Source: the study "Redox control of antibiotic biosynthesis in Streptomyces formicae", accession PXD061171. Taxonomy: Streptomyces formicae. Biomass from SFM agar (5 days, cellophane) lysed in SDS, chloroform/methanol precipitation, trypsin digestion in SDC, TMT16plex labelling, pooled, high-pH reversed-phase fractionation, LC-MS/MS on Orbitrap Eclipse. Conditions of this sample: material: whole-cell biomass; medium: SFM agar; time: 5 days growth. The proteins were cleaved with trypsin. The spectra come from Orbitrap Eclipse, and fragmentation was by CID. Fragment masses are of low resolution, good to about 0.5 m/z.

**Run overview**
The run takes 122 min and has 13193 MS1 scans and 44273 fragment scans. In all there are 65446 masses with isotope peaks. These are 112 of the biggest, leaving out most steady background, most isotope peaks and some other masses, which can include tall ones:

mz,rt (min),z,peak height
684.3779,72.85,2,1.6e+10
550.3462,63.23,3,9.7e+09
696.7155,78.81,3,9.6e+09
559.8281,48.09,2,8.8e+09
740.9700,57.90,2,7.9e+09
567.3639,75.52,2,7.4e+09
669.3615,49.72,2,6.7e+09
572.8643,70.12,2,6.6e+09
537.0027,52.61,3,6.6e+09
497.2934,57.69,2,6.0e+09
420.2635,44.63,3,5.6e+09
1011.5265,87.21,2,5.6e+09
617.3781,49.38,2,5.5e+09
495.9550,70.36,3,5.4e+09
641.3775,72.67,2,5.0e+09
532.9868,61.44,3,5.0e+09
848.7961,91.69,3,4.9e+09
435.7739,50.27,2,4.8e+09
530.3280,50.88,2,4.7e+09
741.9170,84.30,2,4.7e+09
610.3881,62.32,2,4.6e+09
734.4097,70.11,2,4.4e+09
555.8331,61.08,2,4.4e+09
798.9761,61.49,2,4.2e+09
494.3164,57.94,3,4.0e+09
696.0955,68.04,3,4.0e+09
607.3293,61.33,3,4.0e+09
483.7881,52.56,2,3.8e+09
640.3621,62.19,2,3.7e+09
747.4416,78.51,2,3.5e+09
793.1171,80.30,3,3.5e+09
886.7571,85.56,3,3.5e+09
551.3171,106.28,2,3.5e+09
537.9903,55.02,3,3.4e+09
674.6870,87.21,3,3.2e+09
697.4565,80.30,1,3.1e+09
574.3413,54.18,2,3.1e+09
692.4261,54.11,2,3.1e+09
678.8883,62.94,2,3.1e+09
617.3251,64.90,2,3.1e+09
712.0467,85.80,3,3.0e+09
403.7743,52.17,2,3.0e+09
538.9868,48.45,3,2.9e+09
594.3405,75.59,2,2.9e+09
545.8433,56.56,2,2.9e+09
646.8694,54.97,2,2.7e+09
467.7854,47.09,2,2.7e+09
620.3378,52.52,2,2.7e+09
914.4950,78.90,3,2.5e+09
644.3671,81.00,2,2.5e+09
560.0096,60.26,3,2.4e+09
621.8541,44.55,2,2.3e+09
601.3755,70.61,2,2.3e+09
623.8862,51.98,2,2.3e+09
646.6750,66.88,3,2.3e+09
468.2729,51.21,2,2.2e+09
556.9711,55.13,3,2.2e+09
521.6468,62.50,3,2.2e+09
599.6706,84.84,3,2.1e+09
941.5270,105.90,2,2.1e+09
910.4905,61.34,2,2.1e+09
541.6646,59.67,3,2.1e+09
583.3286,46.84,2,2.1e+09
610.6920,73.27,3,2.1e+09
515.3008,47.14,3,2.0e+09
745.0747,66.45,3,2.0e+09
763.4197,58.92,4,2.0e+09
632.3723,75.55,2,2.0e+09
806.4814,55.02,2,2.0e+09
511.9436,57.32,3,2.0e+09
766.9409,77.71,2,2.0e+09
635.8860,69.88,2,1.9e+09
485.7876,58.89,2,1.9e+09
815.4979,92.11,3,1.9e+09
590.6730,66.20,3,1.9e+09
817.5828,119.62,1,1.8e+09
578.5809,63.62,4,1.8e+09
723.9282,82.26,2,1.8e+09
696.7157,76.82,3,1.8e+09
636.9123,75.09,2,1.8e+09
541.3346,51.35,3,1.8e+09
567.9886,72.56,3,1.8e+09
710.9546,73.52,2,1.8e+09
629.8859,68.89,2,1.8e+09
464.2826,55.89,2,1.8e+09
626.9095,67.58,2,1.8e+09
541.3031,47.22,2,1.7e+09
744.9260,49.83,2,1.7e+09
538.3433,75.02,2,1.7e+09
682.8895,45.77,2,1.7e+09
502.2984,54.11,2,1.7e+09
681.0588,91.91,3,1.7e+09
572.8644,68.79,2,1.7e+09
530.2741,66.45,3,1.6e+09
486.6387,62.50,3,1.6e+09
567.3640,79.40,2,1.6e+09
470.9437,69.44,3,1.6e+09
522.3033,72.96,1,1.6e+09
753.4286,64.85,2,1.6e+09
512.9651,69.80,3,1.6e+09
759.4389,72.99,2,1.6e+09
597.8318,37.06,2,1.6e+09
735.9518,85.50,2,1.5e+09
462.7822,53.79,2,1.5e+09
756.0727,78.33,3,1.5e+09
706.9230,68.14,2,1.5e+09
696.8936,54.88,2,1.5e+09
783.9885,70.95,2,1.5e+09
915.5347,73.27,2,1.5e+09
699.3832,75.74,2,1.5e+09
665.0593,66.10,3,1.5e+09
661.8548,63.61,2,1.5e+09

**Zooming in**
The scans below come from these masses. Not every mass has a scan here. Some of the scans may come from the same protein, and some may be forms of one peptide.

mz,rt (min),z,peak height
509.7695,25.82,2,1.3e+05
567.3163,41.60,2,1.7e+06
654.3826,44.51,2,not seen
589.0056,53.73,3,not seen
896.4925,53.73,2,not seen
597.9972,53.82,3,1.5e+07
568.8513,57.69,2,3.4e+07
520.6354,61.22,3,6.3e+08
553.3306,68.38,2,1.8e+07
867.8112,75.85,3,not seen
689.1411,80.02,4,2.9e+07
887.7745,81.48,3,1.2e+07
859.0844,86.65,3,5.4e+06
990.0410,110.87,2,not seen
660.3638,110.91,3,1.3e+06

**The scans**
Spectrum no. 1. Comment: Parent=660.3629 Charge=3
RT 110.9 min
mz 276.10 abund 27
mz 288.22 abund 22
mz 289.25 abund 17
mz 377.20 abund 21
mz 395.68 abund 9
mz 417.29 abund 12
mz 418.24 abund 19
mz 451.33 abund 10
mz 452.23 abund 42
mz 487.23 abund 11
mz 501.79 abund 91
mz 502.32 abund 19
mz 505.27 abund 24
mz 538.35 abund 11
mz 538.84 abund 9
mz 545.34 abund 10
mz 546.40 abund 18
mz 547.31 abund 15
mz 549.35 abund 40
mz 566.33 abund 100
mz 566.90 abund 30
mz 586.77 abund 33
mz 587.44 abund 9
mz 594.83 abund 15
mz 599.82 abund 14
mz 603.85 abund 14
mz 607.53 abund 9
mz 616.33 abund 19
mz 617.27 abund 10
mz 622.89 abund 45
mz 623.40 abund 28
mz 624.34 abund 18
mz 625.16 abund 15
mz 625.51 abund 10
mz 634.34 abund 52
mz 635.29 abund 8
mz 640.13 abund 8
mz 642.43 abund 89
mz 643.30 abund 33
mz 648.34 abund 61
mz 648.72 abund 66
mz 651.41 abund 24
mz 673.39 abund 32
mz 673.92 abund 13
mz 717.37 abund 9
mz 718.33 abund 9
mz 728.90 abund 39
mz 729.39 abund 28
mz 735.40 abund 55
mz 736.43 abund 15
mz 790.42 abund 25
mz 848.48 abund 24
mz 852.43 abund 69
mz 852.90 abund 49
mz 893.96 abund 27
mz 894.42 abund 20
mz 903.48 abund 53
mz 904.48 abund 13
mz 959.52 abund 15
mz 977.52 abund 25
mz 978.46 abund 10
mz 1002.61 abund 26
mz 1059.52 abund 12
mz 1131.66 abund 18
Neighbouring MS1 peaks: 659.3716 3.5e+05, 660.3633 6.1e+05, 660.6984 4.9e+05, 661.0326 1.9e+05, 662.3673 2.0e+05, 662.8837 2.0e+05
ID: (tmtpro)-WADLLVELTEQTTR
Probability correct: 0.99
Alternative assignments: none close
Peaks accounted for:
- 276.10: y2
- 377.20: y3
- 505.27: y4
- 634.34: y5
- 735.40: y6
- 848.48: y7
- 977.52: y8
- 538.84: y9^2
- 790.42: b4
- 1002.61: b6
- 1131.66: b7
- 566.33: b7^2
- 622.89: b8^2
- 673.39: b9^2
- 852.43: b12^2
- 487.23: y4-H2O
- 616.33: y5-H2O
- 717.37: y6-H2O
- 718.33: y6-NH3
- 959.52: y8-H2O
- 1059.52: y9-NH3
- 728.90: b10-H2O^2
- 893.96: b13-H2O^2
- 903.48: b5 or b13^2
- 635.29: y5 M+1
- 736.43: y6 M+1
- 978.46: y8 M+1

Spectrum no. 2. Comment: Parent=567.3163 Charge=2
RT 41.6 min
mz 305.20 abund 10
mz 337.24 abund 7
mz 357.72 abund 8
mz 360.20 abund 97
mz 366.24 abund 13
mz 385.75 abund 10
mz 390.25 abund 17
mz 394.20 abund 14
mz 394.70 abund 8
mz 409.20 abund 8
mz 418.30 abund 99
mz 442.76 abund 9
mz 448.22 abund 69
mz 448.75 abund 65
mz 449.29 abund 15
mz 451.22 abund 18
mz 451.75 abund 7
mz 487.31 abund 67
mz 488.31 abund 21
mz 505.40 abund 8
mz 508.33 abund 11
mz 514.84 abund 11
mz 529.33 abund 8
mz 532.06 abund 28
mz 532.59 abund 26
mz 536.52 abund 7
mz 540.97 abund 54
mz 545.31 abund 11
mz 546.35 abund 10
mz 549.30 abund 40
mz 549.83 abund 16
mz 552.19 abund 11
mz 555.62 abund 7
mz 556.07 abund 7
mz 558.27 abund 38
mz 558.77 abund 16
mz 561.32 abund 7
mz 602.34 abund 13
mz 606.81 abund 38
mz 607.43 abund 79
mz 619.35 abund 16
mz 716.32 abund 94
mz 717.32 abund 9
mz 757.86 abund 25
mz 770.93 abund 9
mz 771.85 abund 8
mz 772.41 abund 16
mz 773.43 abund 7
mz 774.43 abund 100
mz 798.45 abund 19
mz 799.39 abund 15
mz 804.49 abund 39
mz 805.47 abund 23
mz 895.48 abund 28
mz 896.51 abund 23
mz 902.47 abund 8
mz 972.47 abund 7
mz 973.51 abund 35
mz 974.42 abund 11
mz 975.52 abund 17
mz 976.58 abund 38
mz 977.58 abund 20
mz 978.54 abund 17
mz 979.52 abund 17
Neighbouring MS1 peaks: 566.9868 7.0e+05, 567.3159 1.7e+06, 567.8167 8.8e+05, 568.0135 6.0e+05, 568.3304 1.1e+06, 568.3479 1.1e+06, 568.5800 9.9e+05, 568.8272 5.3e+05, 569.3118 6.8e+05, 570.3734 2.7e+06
ID: (tmtpro)-IPSGDQGR
Probability correct: 0.95
Alternative assignments: none close
Peaks accounted for:
- 360.20: y3
- 619.35: y6
- 716.32: y7
- 418.30: b1
- 602.34: b3
- 774.43: b5
- 902.47: b6
- 390.25: a1
- 487.31: a2
- 558.27: p-H2O^2
- 717.32: y7 M+1

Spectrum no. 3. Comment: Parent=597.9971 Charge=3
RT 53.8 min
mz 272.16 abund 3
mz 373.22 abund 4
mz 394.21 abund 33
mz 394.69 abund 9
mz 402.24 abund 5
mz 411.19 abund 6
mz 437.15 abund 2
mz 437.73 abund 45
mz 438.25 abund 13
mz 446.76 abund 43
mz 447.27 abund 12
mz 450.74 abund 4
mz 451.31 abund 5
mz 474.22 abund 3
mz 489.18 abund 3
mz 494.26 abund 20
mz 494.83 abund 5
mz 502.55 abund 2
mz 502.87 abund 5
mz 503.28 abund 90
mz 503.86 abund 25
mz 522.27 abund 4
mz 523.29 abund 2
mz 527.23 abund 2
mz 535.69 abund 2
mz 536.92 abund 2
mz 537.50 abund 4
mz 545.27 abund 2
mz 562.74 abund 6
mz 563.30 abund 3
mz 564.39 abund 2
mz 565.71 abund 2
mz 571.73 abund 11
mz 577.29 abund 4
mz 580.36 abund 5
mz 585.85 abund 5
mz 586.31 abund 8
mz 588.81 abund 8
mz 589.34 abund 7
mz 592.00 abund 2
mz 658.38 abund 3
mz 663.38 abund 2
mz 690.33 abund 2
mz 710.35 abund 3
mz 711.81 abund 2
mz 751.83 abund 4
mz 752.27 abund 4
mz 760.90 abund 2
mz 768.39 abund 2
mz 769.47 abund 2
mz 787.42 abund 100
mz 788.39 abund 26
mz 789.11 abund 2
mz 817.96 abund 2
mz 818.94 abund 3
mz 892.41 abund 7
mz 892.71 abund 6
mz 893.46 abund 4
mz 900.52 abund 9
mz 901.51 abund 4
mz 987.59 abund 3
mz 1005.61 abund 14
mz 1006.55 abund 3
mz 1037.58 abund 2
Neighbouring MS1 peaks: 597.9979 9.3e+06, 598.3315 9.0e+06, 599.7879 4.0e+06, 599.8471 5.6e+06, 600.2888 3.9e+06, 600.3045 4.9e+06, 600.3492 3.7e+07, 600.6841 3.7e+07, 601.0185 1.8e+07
ID: (tmtpro)-GTTVGTAIPSETTPR
Probability correct: 0.99
Alternative assignments: none close
Peaks accounted for:
- 272.16: y2
- 373.22: y3
- 474.22: y4
- 690.33: y6
- 787.42: y7
- 394.21: y7^2
- 900.52: y8
- 450.74: y8^2
- 663.38: b4
- 446.76: b7^2
- 1005.61: b8
- 503.28: b8^2
- 760.90: b13^2
- 437.73: b7-H2O^2
- 987.59: b8-H2O
- 494.26: b8-H2O^2
- 788.39: y7 M+1
- 901.51: y8 M+1
- 1006.55: b8 M+1

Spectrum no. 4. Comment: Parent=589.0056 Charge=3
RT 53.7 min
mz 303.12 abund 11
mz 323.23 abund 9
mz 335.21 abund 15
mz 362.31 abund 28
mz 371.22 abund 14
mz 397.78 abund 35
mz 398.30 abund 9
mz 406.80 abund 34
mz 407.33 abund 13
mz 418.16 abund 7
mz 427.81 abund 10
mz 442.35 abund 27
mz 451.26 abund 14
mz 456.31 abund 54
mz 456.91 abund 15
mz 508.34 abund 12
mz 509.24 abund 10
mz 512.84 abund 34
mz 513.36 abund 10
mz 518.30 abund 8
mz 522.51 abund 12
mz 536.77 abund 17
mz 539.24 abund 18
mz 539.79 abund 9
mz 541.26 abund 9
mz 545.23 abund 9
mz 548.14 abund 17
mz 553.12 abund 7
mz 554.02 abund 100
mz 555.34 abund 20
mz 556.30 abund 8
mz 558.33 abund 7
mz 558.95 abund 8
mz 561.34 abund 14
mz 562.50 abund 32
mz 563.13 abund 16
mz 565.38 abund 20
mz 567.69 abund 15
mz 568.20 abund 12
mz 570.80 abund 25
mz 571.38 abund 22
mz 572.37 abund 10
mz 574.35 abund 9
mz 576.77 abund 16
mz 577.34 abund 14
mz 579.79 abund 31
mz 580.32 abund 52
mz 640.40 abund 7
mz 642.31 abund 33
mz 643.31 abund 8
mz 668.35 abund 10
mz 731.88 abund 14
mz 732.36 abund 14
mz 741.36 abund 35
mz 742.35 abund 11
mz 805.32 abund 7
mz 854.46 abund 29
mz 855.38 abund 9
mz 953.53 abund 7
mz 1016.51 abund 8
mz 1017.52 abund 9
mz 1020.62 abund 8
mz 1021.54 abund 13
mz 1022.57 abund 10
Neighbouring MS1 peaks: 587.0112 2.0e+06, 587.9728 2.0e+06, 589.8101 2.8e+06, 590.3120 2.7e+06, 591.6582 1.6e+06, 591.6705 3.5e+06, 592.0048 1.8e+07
ID: (tmtpro)-HVVTAVLVSHDGAR
Probability correct: 0.80
Alternative assignments: (tmtpro)-HVVTAVIVSHDGAR 0.15
The I/L forms fit the peaks equally well.
Peaks accounted for under the best match:
- 303.12: y3
- 418.16: y4
- 555.34: y5
- 642.31: y6
- 741.36: y7
- 854.46: y8
- 427.81: y8^2
- 953.53: y9
- 442.35: b1
- 541.26: b2
- 640.40: b3
- 406.80: b5^2
- 456.31: b6^2
- 562.50: b8^2
- 731.88: b11^2
- 371.22: y7^2 or b4^2
- 512.84: y10^2 or b7^2
- 556.30: y5 M+1
- 643.31: y6 M+1
- 742.35: y7 M+1
- 855.38: y8 M+1

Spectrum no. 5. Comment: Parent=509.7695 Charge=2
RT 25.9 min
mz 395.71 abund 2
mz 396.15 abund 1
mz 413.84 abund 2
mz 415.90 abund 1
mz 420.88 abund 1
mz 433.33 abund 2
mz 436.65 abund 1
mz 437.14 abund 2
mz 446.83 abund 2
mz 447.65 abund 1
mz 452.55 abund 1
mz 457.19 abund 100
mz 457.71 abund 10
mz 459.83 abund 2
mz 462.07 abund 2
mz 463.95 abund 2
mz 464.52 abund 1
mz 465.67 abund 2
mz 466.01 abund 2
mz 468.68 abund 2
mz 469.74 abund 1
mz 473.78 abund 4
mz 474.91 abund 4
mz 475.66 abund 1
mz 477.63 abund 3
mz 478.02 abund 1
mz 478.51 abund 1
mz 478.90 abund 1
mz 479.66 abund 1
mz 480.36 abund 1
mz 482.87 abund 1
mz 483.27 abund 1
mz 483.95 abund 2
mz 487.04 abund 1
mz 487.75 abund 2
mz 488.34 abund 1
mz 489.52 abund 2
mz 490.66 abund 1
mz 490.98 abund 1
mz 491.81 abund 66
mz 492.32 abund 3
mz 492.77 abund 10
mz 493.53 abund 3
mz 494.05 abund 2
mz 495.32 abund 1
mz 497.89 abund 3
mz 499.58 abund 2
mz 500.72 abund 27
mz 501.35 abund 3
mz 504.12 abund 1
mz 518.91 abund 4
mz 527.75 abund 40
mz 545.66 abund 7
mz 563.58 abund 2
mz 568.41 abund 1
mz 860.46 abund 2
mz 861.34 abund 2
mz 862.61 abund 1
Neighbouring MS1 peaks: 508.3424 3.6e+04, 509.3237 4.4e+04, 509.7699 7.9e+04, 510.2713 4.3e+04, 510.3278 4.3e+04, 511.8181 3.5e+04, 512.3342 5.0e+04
ID: unassigned

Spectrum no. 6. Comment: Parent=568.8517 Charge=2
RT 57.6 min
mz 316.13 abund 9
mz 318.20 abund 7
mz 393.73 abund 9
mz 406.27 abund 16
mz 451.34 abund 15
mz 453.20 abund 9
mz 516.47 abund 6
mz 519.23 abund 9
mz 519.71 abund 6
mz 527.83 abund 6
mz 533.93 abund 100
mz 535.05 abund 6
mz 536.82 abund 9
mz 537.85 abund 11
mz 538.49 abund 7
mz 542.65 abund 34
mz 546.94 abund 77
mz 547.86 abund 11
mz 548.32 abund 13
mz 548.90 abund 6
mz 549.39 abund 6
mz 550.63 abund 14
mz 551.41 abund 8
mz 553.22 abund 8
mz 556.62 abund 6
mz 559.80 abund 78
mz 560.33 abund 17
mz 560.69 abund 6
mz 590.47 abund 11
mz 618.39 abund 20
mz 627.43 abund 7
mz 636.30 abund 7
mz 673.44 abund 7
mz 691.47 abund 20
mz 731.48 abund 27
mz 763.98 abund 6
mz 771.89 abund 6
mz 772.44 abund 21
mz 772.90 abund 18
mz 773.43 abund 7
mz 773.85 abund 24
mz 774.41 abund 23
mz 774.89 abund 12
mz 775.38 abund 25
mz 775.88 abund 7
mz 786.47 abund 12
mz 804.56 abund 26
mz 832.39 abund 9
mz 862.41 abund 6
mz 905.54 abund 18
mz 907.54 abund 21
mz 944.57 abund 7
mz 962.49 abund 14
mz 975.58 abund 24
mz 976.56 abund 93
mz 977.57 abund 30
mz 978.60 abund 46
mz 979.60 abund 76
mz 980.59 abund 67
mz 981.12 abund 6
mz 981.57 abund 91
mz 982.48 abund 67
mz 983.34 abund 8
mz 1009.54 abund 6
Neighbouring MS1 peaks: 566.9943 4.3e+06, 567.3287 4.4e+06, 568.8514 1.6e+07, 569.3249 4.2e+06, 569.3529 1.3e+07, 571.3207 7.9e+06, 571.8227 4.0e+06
ID: (tmtpro)-TIATITGR
Probability correct: 0.99
Alternative assignments: none close
Peaks accounted for:
- 618.39: y6
- 731.48: y7
- 406.27: b1
- 519.23: b2
- 590.47: b3
- 691.47: b4
- 804.56: b5
- 905.54: b6
- 962.49: b7
- 673.44: b4-H2O
- 786.47: b5-H2O
- 944.57: b7-H2O
- 559.80: p-H2O^2

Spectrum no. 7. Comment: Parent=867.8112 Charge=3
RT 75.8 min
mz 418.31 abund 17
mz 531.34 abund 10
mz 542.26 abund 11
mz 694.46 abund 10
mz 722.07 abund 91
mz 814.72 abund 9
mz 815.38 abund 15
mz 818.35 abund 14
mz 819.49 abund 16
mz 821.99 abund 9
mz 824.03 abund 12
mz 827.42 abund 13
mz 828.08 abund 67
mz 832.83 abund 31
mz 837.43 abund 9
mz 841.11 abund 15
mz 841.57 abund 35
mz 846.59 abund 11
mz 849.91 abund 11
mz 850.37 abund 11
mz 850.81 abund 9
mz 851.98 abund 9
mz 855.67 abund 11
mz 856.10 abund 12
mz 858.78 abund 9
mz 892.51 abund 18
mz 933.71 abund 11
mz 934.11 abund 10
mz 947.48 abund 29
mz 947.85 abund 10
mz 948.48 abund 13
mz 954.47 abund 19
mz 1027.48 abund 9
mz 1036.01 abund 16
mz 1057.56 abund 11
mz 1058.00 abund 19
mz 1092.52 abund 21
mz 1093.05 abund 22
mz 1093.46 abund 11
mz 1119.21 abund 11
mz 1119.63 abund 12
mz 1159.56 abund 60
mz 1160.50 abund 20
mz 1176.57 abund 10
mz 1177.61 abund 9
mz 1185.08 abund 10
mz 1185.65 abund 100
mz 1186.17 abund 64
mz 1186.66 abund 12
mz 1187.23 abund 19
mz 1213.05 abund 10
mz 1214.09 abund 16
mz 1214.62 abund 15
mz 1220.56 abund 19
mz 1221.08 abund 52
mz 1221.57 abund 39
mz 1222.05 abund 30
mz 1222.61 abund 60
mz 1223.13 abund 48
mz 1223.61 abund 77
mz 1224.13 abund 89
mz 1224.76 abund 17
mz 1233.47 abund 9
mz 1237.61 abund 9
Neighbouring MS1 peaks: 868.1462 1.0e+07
ID: (tmtpro)-ILYGMQK(tmtpro)PDEGTITVDGR
Probability correct: 0.90
Alternative assignments: none close
Peaks accounted for:
- 818.35: y8
- 947.48: y9
- 1159.56: y11
- 954.47: y15^2
- 1036.01: y16^2
- 1093.05: y17^2
- 418.31: b1
- 531.34: b2
- 694.46: b3
- 722.07: b7^2
- 828.08: b9^2
- 892.51: b10^2
- 1185.65: b16^2
- 1214.09: b17^2
- 1160.50: y11 M+1

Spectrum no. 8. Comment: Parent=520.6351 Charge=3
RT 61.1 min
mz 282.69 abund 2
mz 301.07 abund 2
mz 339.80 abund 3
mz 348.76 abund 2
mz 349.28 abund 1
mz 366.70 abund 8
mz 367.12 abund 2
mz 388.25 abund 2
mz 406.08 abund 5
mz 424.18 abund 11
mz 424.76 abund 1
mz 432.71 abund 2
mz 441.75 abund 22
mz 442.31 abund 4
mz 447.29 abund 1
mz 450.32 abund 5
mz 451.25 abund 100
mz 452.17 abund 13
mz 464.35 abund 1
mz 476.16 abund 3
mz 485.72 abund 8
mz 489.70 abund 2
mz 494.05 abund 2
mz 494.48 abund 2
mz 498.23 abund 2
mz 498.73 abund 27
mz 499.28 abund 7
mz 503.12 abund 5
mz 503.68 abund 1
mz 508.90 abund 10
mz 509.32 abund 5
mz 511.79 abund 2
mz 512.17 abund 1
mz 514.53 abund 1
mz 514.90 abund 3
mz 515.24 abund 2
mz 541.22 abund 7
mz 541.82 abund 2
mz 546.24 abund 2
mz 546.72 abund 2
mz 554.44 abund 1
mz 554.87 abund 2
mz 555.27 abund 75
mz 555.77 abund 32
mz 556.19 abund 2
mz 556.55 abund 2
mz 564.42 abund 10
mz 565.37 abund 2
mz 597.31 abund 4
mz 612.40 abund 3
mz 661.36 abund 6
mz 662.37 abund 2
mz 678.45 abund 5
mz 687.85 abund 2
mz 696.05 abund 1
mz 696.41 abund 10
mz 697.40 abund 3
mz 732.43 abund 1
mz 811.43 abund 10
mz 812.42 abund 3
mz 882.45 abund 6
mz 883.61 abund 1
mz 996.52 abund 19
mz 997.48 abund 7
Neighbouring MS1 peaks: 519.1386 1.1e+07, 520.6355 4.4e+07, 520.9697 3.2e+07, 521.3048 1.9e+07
ID: (tmtpro)-EYVDANIK(tmtpro)
Probability correct: 0.80
Alternative assignments: (tmtpro)-EYVDANLK(tmtpro) 0.15
The I/L forms fit the peaks equally well.
Peaks accounted for under the best match:
- 451.25: y1
- 564.42: y2
- 282.69: y2^2
- 678.45: y3
- 597.31: b2
- 696.41: b3
- 811.43: b4
- 882.45: b5
- 441.75: b5^2
- 996.52: b6
- 498.73: b6^2
- 555.27: b7^2
- 424.18: y5-NH3^2 or y5-H2O^2
- 452.17: y1 M+1
- 565.37: y2 M+1
- 697.40: b3 M+1
- 812.42: b4 M+1
- 883.61: b5 M+1
- 997.48: b6 M+1

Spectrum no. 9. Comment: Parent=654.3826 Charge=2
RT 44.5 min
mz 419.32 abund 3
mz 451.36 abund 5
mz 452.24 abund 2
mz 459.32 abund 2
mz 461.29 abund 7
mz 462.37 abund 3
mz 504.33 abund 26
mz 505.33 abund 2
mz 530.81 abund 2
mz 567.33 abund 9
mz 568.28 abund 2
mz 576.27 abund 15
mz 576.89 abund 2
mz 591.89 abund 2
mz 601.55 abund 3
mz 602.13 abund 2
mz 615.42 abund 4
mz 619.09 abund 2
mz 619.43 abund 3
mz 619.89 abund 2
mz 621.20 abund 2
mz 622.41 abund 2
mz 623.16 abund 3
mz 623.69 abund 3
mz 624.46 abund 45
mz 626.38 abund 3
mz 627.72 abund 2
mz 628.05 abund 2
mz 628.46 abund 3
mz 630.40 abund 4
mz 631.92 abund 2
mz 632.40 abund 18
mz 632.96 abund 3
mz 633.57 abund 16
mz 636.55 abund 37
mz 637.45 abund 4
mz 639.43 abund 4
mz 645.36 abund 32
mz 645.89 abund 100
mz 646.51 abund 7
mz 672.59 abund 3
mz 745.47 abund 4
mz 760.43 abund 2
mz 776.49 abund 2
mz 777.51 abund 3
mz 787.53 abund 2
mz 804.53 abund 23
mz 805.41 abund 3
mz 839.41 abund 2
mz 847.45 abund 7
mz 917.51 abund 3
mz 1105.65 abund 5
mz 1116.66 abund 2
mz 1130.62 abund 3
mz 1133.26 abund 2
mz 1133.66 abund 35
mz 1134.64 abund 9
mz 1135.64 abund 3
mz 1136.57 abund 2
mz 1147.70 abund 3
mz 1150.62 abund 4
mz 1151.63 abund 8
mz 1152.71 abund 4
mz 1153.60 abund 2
ID: (tmtpro)-RITEISER
Probability correct: 0.90
Alternative assignments: none close
Peaks accounted for:
- 504.33: y4
- 847.45: y7
- 461.29: b1
- 804.53: b4
- 917.51: b5
- 1133.66: b7
- 567.33: b7^2
- 615.42: y5-H2O
- 1116.66: b7-NH3
- 1105.65: a7
- 645.36: p-H2O^2
- 462.37: b1 M+1
- 505.33: y4 M+1
- 805.41: b4 M+1
- 1134.64: b7 M+1

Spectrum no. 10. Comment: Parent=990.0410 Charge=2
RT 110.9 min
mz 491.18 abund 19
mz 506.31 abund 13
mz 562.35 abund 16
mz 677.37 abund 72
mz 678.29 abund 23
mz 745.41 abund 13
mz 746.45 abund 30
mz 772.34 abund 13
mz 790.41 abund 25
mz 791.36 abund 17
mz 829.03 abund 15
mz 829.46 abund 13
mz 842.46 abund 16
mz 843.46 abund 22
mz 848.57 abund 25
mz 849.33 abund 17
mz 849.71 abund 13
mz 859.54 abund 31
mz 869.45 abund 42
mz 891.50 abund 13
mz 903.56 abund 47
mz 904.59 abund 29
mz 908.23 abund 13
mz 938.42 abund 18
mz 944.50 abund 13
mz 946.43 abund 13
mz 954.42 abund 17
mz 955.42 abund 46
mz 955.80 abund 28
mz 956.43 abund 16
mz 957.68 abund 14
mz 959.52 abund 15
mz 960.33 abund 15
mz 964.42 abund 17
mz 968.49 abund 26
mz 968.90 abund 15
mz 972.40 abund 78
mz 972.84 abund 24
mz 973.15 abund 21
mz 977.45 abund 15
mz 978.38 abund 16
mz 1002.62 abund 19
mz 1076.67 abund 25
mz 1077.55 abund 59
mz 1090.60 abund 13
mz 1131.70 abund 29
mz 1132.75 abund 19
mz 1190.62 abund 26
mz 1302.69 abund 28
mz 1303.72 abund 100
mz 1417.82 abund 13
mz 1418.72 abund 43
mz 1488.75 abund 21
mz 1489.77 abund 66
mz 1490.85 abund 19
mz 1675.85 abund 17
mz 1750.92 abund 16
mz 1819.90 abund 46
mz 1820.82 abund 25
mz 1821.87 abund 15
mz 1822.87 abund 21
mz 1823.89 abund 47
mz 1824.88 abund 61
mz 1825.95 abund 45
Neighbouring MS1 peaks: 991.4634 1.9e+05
Same neutral mass as scan 1, at another charge and at about the same time. The peaks in common include scan 1's b4, b6, b7, y7 and y8.
ID: (tmtpro)-WADLLVELTEQTTR
Probability correct: 0.99
Alternative assignments: none close
Peaks accounted for:
- 848.57: y7
- 977.45: y8
- 1076.67: y9
- 1302.69: y11
- 1417.82: y12
- 1488.75: y13
- 491.18: b1
- 562.35: b2
- 677.37: b3
- 790.41: b4
- 903.56: b5
- 1002.62: b6
- 1131.70: b7
- 959.52: y8-H2O
- 772.34: b4-H2O
- 678.29: b3 M+1
- 791.36: b4 M+1
- 904.59: b5 M+1
- 1132.75: b7 M+1

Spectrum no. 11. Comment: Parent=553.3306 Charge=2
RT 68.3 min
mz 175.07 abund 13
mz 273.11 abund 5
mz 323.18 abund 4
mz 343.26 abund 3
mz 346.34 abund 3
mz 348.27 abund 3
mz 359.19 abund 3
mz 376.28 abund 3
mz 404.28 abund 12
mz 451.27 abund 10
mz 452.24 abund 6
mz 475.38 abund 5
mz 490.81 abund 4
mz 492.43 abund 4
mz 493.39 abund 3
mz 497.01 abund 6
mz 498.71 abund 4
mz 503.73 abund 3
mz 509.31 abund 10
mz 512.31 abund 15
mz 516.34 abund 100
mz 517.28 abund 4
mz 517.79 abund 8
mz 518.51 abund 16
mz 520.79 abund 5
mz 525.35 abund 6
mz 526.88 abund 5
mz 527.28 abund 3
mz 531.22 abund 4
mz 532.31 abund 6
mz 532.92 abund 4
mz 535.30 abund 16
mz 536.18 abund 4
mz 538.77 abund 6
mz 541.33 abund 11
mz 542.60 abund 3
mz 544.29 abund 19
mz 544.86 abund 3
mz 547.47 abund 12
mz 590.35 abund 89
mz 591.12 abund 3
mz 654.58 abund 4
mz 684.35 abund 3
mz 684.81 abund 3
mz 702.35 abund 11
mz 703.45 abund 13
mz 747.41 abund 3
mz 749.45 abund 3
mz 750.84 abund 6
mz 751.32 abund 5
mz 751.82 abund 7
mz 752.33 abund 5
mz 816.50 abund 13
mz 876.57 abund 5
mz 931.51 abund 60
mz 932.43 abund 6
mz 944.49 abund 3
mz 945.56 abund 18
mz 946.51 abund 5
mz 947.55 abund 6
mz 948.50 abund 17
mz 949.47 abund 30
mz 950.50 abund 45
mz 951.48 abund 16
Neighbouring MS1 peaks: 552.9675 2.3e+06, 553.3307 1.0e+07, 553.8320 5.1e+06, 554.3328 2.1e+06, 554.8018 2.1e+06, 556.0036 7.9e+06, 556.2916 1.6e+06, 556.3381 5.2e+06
ID: (tmtpro)-VADLIDR
Probability correct: 0.95
Alternative assignments: none close
Peaks accounted for:
- 175.07: y1
- 516.34: y4
- 702.35: y6
- 404.28: b1
- 475.38: b2
- 590.35: b3
- 703.45: b4
- 816.50: b5
- 931.51: b6
- 273.11: y2-NH3
- 684.35: y6-H2O
- 376.28: a1
- 544.29: p-H2O^2
- 517.28: y4 M+1
- 932.43: b6 M+1

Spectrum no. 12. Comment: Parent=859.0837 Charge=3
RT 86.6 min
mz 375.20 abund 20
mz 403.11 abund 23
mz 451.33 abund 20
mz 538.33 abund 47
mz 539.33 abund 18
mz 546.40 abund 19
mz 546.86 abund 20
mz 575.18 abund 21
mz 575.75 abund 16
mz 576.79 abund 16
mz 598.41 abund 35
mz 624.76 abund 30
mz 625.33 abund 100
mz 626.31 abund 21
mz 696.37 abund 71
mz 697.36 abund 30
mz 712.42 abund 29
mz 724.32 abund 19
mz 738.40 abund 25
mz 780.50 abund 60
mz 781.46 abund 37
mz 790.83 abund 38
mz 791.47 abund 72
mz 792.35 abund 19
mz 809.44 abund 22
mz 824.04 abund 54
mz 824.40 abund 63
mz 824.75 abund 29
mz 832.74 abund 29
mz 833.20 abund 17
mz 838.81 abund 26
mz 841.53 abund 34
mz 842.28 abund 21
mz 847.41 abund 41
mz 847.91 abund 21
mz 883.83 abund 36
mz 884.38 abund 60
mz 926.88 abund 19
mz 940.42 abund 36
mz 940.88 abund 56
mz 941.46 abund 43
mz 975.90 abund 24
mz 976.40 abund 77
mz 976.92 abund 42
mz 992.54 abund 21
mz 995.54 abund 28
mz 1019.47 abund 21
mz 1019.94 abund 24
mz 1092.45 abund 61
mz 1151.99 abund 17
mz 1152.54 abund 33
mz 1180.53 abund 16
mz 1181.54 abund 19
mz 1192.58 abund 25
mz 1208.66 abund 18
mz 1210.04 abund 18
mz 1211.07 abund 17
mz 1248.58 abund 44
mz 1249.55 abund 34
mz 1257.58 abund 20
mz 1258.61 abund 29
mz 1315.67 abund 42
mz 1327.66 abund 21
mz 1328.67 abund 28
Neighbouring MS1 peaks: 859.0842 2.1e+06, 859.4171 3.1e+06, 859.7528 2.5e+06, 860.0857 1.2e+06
ID: (tmtpro)-GDWQEGDGVFNADAIASYTVR
Probability correct: 0.99
Alternative assignments: none close
Peaks accounted for:
- 375.20: y3
- 538.33: y4
- 625.33: y5
- 696.37: y6
- 809.44: y7
- 995.54: y9
- 1180.53: y11
- 1327.66: y12
- 1092.45: b7
- 1248.58: b9
- 790.83: b12^2
- 884.38: b14^2
- 940.88: b15^2
- 976.40: b16^2
- 1019.94: b17^2
- 1151.99: b19^2
- 539.33: y4 M+1
- 626.31: y5 M+1
- 697.36: y6 M+1
- 1249.55: b9 M+1

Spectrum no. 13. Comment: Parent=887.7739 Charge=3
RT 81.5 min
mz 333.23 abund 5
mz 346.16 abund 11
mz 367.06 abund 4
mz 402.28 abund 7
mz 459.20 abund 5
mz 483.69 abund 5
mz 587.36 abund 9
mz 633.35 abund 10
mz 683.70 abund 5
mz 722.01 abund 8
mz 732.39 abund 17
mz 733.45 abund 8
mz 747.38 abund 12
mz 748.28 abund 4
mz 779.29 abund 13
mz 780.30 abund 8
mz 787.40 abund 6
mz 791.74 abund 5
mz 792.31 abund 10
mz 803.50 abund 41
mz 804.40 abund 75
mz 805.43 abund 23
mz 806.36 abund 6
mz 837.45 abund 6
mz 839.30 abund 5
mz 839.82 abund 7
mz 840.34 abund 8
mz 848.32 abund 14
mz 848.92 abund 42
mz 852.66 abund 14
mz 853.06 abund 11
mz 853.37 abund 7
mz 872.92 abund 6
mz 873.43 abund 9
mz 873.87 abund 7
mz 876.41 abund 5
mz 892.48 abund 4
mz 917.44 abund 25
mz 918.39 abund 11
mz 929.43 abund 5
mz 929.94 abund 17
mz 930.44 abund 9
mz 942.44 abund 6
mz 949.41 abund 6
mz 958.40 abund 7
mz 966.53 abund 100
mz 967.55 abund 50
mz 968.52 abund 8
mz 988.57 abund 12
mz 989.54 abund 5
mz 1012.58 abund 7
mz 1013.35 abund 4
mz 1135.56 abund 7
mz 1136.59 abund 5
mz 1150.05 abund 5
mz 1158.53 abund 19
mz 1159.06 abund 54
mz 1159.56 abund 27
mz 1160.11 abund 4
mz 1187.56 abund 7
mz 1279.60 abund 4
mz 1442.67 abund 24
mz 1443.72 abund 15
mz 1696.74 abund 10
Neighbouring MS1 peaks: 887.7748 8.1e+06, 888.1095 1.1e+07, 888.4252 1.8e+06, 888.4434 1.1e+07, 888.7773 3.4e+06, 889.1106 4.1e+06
ID: (tmtpro)-SGALVAYPTDSC(cam)FALGC(cam)QLGNR
Probability correct: 0.99
Alternative assignments: none close
Peaks accounted for:
- 346.16: y3
- 459.20: y4
- 587.36: y5
- 747.38: y6
- 804.40: y7
- 917.44: y8
- 988.57: y9
- 848.32: y15^2
- 633.35: b4
- 732.39: b5
- 803.50: b6
- 966.53: b7
- 1279.60: b10
- 837.45: b13^2
- 872.92: b14^2
- 929.43: b15^2
- 1159.06: b19^2
- 1187.56: b20^2
- 787.40: y7-NH3
- 733.45: b5 M+1
- 748.28: y6 M+1
- 805.43: y7 M+1
- 918.39: y8 M+1
- 967.55: b7 M+1
- 989.54: y9 M+1

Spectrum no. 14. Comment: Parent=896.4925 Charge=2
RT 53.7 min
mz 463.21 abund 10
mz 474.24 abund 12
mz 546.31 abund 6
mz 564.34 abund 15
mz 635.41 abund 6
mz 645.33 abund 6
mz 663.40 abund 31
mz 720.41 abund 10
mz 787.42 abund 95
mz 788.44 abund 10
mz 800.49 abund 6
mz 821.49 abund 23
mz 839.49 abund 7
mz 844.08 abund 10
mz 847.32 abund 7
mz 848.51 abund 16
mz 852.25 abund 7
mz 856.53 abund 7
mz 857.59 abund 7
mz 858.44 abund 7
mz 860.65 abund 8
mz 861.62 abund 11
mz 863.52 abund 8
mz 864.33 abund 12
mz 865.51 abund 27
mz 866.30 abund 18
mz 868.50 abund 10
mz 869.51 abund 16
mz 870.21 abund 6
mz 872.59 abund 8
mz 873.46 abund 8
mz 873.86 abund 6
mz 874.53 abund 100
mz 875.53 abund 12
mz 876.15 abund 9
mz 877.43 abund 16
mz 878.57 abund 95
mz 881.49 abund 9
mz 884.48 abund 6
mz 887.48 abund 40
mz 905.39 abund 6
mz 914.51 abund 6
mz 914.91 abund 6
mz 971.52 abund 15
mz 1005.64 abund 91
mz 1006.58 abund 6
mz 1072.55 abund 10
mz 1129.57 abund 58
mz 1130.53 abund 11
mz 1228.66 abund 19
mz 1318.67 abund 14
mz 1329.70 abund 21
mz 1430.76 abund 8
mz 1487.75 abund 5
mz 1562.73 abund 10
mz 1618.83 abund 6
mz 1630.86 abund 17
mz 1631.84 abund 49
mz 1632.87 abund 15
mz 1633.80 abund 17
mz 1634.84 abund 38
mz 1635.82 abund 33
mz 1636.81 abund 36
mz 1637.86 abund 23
The same neutral mass as scan 3, at another charge and at about the same time. The peaks in common include scan 3's b4, b8, y4 and y7.
ID: (tmtpro)-GTTVGTAIPSETTPR
Probability correct: 0.99
Alternative assignments: none close
Peaks accounted for:
- 474.24: y4
- 787.42: y7
- 971.52: y9
- 1072.55: y10
- 1129.57: y11
- 1228.66: y12
- 1329.70: y13
- 1430.76: y14
- 463.21: b2
- 564.34: b3
- 663.40: b4
- 720.41: b5
- 821.49: b6
- 1005.64: b8
- 1318.67: b11
- 546.31: b3-H2O
- 645.33: b4-H2O
- 874.53: b7-H2O
- 635.41: a4
- 887.48: p-H2O^2
- 788.44: y7 M+1
- 875.53: b7-H2O M+1
- 1006.58: b8 M+1
- 1130.53: y11 M+1

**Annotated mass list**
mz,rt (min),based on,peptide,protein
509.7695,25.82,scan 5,not assigned,-
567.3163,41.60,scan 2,(tmtpro)-IPSGDQGR,"Glycosyl transferase, family 2 (A0A291Q9L9)"
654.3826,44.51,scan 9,(tmtpro)-RITEISER,ABC transporter ATP-binding protein (A0A291QEU7)
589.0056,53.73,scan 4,(tmtpro)-HVVTAVLVSHDGAR (I or L uncertain),"Glycosyl transferase, family 2 (A0A291Q9L9)"
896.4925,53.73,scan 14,(tmtpro)-GTTVGTAIPSETTPR,ABC transporter ATP-binding protein (A0A291QEU7)
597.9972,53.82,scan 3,(tmtpro)-GTTVGTAIPSETTPR,ABC transporter ATP-binding protein (A0A291QEU7)
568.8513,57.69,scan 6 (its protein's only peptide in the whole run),(tmtpro)-TIATITGR,LacI family DNA-binding transcriptional regulator (A0ABY3WZW2) (rests on one peptide)
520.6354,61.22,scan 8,(tmtpro)-EYVDANIK(tmtpro) (I or L uncertain),rpsM
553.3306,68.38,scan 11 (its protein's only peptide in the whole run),(tmtpro)-VADLIDR,Acyl-CoA dehydrogenase family protein (A0ABY3WSB6) (rests on one peptide)
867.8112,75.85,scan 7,(tmtpro)-ILYGMQK(tmtpro)PDEGTITVDGR,ABC transporter ATP-binding protein (A0A291QEU7)
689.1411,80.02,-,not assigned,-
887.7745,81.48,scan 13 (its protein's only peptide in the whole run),(tmtpro)-SGALVAYPTDSC(cam)FALGC(cam)QLGNR,"Putative YciO protein, TsaC/YrdC-like protein (A0A291Q1M2) (rests on one peptide)"
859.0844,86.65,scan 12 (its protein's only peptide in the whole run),(tmtpro)-GDWQEGDGVFNADAIASYTVR,Arginase (A0A291QJ67) (rests on one peptide)
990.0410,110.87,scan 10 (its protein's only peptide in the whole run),(tmtpro)-WADLLVELTEQTTR,Malto-oligosyltrehalose synthase (A0A291QIH6) (rests on one peptide)
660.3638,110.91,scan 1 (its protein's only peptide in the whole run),(tmtpro)-WADLLVELTEQTTR,Malto-oligosyltrehalose synthase (A0A291QIH6) (rests on one peptide)

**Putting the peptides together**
- Scans 2 and 4: 2 peptides of Glycosyl transferase, family 2 (KY5_3198c, A0A291Q9L9). These scans cover residues 21-34 and 975-982 of its 1224 residues.
- Scans 3, 7, 9 and 14: 3 peptides of ABC transporter ATP-binding protein (KY5_5019, A0A291QEU7). These scans cover residues 32-49, 100-107 and 196-210 of its 507 residues.